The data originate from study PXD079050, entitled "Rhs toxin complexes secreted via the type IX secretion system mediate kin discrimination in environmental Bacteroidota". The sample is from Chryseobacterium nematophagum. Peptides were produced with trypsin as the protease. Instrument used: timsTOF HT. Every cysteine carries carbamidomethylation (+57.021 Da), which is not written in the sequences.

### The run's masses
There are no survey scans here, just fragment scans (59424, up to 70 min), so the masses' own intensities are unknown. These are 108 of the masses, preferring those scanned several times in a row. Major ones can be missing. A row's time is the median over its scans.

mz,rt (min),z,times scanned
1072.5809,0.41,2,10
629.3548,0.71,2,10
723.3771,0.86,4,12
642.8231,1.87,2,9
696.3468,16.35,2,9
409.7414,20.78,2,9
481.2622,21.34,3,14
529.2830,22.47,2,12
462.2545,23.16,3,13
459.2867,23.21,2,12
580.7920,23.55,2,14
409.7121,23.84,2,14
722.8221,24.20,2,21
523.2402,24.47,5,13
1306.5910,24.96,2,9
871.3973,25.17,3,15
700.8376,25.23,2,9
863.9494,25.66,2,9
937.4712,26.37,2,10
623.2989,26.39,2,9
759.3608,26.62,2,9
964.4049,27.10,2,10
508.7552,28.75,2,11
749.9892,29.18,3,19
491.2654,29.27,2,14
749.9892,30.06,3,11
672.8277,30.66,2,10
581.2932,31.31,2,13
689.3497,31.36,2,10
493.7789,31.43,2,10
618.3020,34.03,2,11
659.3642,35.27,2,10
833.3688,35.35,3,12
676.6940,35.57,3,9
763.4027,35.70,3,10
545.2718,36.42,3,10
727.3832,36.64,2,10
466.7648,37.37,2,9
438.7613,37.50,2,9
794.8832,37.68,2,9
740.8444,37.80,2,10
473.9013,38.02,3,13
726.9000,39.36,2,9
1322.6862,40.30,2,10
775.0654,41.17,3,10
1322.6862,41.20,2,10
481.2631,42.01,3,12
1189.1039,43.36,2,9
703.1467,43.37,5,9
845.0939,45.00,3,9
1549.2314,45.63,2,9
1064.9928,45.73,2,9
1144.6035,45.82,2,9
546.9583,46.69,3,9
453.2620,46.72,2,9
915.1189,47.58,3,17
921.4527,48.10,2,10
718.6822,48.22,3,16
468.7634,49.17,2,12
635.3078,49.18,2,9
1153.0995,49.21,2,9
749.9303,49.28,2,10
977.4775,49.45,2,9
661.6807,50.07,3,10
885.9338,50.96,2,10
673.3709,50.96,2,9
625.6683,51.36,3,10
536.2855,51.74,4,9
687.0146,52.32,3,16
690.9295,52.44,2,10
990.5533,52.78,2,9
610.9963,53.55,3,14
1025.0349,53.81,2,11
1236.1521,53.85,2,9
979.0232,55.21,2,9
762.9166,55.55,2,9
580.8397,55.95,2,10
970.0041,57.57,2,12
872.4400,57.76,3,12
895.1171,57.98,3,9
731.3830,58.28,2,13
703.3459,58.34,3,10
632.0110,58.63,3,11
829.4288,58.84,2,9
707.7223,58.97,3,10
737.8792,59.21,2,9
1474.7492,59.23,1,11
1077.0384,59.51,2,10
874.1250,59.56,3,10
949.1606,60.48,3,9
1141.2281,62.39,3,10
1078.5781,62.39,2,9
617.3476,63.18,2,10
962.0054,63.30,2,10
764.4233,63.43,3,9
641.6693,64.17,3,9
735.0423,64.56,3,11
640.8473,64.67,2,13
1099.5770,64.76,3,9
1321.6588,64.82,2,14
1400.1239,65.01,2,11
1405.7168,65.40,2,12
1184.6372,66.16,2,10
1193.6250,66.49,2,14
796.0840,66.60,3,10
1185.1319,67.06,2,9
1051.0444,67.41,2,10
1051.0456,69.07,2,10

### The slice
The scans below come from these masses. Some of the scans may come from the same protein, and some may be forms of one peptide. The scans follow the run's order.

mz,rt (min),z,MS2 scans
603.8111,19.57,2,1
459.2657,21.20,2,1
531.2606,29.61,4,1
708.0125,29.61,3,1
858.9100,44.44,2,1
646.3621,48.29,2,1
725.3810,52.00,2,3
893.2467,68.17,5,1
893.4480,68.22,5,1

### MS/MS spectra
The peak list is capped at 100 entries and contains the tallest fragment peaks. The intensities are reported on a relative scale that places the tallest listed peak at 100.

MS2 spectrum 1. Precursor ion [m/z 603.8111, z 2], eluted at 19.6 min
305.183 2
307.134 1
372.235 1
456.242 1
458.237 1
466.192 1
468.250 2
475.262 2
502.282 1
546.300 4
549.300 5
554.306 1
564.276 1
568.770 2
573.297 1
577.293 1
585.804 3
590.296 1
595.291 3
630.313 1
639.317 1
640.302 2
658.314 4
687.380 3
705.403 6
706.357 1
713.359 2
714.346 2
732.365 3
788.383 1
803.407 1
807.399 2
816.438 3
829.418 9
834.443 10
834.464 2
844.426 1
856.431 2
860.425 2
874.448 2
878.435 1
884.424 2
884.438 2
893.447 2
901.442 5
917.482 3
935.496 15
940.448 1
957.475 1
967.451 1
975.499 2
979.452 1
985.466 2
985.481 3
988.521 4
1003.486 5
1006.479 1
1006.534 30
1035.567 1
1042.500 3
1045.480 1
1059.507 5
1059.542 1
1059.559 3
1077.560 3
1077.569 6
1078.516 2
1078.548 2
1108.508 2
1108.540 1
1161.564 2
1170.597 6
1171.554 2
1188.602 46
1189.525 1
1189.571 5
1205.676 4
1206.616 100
Proposed sequence: EAATERPFTGK (confident)
Labelled peaks:
mz,ion
305.18,y3
458.24,int. ATER
468.25,y8^2
549.30,y5
595.29,precursor-17^2
640.30,b6-18
658.31,b6
705.40,y6
816.44,y7-18
834.44,y7
884.42,b8-18
917.48,y8-18
935.50,y8
985.48,b9-18
988.52,y9-18
1003.49,b9
1006.53,y9
1042.50,b10-18
1059.56,y10-18
1077.57,y10
1206.62,precursor

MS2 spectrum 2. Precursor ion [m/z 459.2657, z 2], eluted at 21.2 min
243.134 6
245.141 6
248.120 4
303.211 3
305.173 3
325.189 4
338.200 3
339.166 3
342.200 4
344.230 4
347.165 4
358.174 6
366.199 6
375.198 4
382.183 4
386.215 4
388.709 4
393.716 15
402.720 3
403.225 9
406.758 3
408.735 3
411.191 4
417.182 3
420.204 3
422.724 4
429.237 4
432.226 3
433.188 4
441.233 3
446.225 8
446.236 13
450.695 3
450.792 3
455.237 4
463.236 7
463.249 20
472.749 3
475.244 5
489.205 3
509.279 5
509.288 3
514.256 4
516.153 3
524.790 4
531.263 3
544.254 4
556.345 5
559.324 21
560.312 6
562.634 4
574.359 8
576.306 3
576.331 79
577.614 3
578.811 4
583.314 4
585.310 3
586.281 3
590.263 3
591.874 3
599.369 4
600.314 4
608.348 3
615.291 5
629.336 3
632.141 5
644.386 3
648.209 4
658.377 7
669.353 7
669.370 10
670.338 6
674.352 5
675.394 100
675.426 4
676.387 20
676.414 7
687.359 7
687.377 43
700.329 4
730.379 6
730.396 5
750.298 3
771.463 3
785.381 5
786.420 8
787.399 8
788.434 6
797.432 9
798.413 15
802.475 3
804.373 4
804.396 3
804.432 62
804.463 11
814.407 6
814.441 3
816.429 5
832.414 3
Proposed sequence: IEVLCKR (probable)
Labelled peaks:
mz,ion
243.13,b2
303.21,y2
338.20,y5^2
342.20,b3
393.72,y6-18^2
402.72,y6^2
463.25,y3
576.33,y4
675.39,y5
786.42,y6-18
787.40,y6-17
804.43,y6

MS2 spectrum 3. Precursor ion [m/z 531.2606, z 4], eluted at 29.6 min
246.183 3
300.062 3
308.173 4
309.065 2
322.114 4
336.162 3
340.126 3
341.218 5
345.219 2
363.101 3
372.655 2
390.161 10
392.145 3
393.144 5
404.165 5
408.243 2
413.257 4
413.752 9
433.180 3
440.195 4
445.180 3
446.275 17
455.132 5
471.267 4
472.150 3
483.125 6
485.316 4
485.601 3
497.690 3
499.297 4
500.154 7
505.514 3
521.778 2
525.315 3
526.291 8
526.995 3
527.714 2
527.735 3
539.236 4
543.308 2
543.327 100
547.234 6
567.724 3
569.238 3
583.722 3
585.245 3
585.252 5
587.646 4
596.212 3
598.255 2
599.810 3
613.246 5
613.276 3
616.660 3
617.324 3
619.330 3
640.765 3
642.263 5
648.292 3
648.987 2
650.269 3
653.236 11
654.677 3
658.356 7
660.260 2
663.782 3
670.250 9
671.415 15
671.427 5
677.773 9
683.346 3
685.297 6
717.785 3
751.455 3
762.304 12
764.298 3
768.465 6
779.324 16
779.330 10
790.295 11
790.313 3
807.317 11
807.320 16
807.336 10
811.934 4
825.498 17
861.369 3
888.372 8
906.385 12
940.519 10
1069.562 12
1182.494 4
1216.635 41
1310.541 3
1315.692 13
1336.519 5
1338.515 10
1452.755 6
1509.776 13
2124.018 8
Proposed sequence: CDSHLGHVFEDGPKPTGLR (confident)
Labelled peaks:
mz,ion
308.17,int. HLG
322.11,int. DSH-18
340.13,int. DSH
345.22,y3
363.10,b3
392.15,int. FED
404.17,b7^2
413.26,y8^2
433.18,b11^3
446.28,y4
500.15,b4
525.32,y5-18
526.29,y5-17
527.00,precursor-17^4
543.33,y5
585.25,a5
599.81,y11-18^2
613.25,b5
642.26,a6
654.68,y18^3
658.36,y12^2
670.25,b6
671.42,y6
677.77,b12^2
751.46,y7-17
768.47,y7
779.32,a7
807.32,b7
811.93,y15^2
825.50,y8
888.37,b8-18
906.39,b8
940.52,y9
1069.56,y10
1182.49,b10
1216.64,y11
1315.69,y12
1336.52,b12-18
1452.76,y13
1509.78,y14

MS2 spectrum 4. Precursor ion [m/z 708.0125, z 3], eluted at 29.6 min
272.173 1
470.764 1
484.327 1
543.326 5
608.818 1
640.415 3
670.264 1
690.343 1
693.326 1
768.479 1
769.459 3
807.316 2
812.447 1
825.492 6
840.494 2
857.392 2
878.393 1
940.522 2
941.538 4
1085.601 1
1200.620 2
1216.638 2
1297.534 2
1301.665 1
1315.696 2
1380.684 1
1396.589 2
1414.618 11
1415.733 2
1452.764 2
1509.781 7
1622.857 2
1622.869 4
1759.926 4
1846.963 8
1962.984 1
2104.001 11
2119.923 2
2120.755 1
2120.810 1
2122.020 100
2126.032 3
The same neutral mass as scan 3, in a different charge state and at about the same time. Recurring here: that scan's y5, y7, y8, y9, y11, y12, y13 and y14.
Proposed sequence: CDSHLGHVFEDGPKPTGLR (confident)
Labelled peaks:
mz,ion
470.76,y9^2
543.33,y5
608.82,y11^2
670.26,b6
768.48,y7
807.32,b7
825.49,y8
940.52,y9
1216.64,y11
1297.53,b11
1315.70,y12
1452.76,y13
1509.78,y14
1622.87,y15
1759.93,y16
1846.96,y17
2122.02,precursor

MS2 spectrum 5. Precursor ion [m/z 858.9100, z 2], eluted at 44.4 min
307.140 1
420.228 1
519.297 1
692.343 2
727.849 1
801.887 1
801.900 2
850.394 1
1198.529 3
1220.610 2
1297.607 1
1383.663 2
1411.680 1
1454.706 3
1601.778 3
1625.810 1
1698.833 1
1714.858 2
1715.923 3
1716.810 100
Proposed sequence: DFAYGMDRIEVLCK (confident)
Labelled peaks:
mz,ion
307.14,y2
420.23,y3
519.30,y4
692.34,y11^2
727.85,y12^2
850.39,precursor-17^2
1198.53,b10
1220.61,y10
1297.61,b11
1383.66,y11
1454.71,y12
1601.78,y13
1716.81,precursor

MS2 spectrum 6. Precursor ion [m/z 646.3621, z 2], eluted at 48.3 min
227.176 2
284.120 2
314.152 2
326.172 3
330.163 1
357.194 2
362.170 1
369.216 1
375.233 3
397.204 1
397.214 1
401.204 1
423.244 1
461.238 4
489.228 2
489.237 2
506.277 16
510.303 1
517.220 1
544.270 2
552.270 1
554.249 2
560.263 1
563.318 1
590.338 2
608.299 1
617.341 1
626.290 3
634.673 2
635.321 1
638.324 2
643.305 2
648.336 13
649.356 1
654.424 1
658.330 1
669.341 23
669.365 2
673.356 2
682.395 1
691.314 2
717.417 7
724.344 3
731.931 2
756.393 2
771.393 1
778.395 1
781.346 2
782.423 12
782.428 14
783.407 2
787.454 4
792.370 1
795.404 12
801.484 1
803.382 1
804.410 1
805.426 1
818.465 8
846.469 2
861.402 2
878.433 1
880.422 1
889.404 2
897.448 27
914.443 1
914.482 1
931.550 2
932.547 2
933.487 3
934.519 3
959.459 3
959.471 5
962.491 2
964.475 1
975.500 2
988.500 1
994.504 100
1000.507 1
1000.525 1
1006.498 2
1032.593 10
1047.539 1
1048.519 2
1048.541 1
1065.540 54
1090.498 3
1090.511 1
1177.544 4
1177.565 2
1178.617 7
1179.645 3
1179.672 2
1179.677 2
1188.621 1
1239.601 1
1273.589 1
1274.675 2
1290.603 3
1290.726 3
Proposed sequence: ILAPDLYMISR (confident)
Labelled peaks:
mz,ion
227.18,b2
326.17,y5-18^2
375.23,y3
489.24,y8-17^2
506.28,y4
669.34,y5
782.42,y6
880.42,y7-17
897.45,y7
994.50,y8
1047.54,y9-18
1048.52,y9-17
1048.54,y9-18 13C
1065.54,y9
1178.62,y10
Probably mixed in: NQTEVALFTLTAEEIKK (3+, m/z 645.69): b6 643.31, y6 717.42, b7 756.39, y7 818.47, y8 931.55, y9 1032.59

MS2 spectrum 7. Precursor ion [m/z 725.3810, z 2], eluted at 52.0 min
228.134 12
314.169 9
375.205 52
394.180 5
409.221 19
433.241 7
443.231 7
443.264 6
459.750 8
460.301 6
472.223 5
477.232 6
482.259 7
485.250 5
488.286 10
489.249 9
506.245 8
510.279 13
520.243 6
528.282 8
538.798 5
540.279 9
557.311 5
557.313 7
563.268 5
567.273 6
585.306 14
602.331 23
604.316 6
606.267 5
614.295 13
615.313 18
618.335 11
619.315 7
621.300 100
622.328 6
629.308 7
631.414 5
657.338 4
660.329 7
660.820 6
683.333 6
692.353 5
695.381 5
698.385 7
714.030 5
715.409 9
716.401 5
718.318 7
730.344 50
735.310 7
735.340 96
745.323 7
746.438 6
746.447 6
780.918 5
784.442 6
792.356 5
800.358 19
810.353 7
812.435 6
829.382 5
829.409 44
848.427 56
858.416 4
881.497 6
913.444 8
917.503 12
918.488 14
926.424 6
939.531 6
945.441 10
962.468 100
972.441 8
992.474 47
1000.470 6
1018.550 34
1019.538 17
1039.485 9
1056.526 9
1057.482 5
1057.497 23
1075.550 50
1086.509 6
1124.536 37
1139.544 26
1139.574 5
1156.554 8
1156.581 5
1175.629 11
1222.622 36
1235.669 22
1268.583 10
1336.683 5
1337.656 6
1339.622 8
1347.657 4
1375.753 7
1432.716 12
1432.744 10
Proposed sequence: INFLNLNPDFSR (confident)
Labelled peaks:
mz,ion
228.13,b2
375.21,b3
409.22,y3
488.29,b4
489.25,int. NFLN
585.31,b5-17
602.33,b5
621.30,y5
660.33,y11-17^2
698.39,b6-17
715.41,b6
718.32,y6-17
735.34,y6
812.44,b7-17
848.43,y7
945.44,y8-17
962.47,y8
1075.55,y9
1222.62,y10
1336.68,y11

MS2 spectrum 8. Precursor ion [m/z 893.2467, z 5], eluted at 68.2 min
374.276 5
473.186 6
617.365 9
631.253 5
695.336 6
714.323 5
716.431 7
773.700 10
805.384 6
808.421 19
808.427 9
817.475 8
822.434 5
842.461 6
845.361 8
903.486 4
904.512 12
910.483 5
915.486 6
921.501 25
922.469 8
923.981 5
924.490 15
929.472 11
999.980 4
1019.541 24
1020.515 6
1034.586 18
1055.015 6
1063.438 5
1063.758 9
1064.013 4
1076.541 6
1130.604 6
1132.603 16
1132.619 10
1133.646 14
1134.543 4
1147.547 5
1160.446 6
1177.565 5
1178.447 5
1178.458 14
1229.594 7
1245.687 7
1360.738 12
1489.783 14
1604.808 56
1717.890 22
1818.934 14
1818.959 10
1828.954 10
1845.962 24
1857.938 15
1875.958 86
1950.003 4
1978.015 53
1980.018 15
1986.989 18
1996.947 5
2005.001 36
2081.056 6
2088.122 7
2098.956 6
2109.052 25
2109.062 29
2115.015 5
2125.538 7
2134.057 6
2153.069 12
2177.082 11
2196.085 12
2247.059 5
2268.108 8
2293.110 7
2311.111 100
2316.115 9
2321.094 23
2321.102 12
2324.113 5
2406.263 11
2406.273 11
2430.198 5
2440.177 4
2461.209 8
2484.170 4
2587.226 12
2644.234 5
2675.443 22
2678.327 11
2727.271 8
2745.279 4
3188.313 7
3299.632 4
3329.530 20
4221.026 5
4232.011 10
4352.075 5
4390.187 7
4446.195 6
Proposed sequence: LVEESHLLIVPATHGSYMMSDFEGTIDEDLIDSTVNEVKK (confident)
Labelled peaks:
mz,ion
374.28,y3
473.19,int. IDED
617.37,y5
695.34,b6
716.43,y6
808.42,b7
817.48,y7
842.46,b16^2
903.49,b8-18
904.51,y8
921.50,b8
923.98,b17^2
929.47,y17-18^2
1019.54,y9
1034.59,b9
1055.02,b19^2
1076.54,y19^2
1132.62,y10
1133.65,b10
1177.57,y21^2
1229.59,b22^2
1245.69,y11
1360.74,y12
1489.78,y13
1604.81,y14
1717.89,y15
1818.93,y16
1828.95,b17-18
1857.94,y17-18
1875.96,y17
1978.02,b18
1986.99,y18-18
2005.00,y18
2081.06,a19
2109.05,b19
2125.54,y38^2
2134.06,y19-18
2196.09,b20
2293.11,b21-18
2311.11,b21
2440.18,b22-18
2587.23,b23
2644.23,b24
2727.27,b25-18
2745.28,b25
3329.53,y30
4232.01,y38-18

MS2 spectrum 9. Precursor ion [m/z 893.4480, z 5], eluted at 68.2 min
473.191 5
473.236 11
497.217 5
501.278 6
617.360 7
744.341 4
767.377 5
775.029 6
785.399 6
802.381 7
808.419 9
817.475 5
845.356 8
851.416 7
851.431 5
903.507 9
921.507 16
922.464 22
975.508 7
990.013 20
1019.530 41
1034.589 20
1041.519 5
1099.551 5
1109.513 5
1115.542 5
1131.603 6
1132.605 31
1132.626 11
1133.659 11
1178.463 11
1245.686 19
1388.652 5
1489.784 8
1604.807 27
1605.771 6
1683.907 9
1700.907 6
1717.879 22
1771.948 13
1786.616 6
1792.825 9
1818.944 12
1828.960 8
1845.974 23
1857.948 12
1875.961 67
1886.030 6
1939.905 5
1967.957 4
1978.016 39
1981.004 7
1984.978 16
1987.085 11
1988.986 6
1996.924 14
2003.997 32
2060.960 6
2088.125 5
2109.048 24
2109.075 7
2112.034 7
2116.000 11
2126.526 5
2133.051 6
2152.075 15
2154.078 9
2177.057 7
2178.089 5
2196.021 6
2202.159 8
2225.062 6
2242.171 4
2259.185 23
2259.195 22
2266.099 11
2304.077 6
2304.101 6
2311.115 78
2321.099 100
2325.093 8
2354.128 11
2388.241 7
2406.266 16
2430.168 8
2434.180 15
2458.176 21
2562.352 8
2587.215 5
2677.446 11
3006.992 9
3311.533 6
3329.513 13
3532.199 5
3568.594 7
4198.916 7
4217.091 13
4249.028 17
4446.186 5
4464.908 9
Proposed sequence: LVEESHLLIVPATHGSYMMSDFEGTIDEDLIDSTVNEVKK with an M+1 precursor (confident)
Labelled peaks:
mz,ion
473.19,int. IDED
617.36,y5
808.42,b7
817.48,y7
903.51,b8-18
921.51,b8
1019.53,y9
1034.59,b9
1132.63,y10
1133.66,b10
1245.69,y11
1489.78,y13
1604.81,y14
1683.91,b16
1717.88,y15
1818.94,y16
1828.96,b17-18
1857.95,y17-18
1875.96,y17
1978.02,b18
2060.96,y37^2
2109.05,b19
2152.08,y19
2178.09,b20-18
2311.12,b21
2354.13,y21
2458.18,b22
2587.22,b23
3311.53,y30-18
3329.51,y30

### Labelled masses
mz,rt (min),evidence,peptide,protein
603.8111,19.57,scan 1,EAATERPFTGK,msrB
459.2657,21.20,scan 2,IEVLCKR,msrB
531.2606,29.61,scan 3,CDSHLGHVFEDGPKPTGLR,msrB
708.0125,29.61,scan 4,CDSHLGHVFEDGPKPTGLR,msrB
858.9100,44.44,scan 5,DFAYGMDRIEVLCK,msrB
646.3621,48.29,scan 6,ILAPDLYMISR,msrB
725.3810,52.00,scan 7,INFLNLNPDFSR,Alpha/beta hydrolase (A0A3M7L943)
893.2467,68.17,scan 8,LVEESHLLIVPATHGSYMMSDFEGTIDEDLIDSTVNEVKK,Alpha/beta hydrolase (A0A3M7L943)
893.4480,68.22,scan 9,LVEESHLLIVPATHGSYMMSDFEGTIDEDLIDSTVNEVKK with an M+1 precursor,Alpha/beta hydrolase (A0A3M7L943)

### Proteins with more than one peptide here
- Scans 1, 2, 3, 4, 5 and 6: 5 peptides of peptide-methionine (R)-S-oxide reductase (msrB, A0A3M7LDZ4). These scans cover residues 30-51 and 99-132 of its 148 residues.
- Scans 7, 8 and 9: 2 peptides of Alpha/beta hydrolase (D1632_12820, A0A3M7L943). These scans cover residues 153-164 and 215-254 of its 258 residues.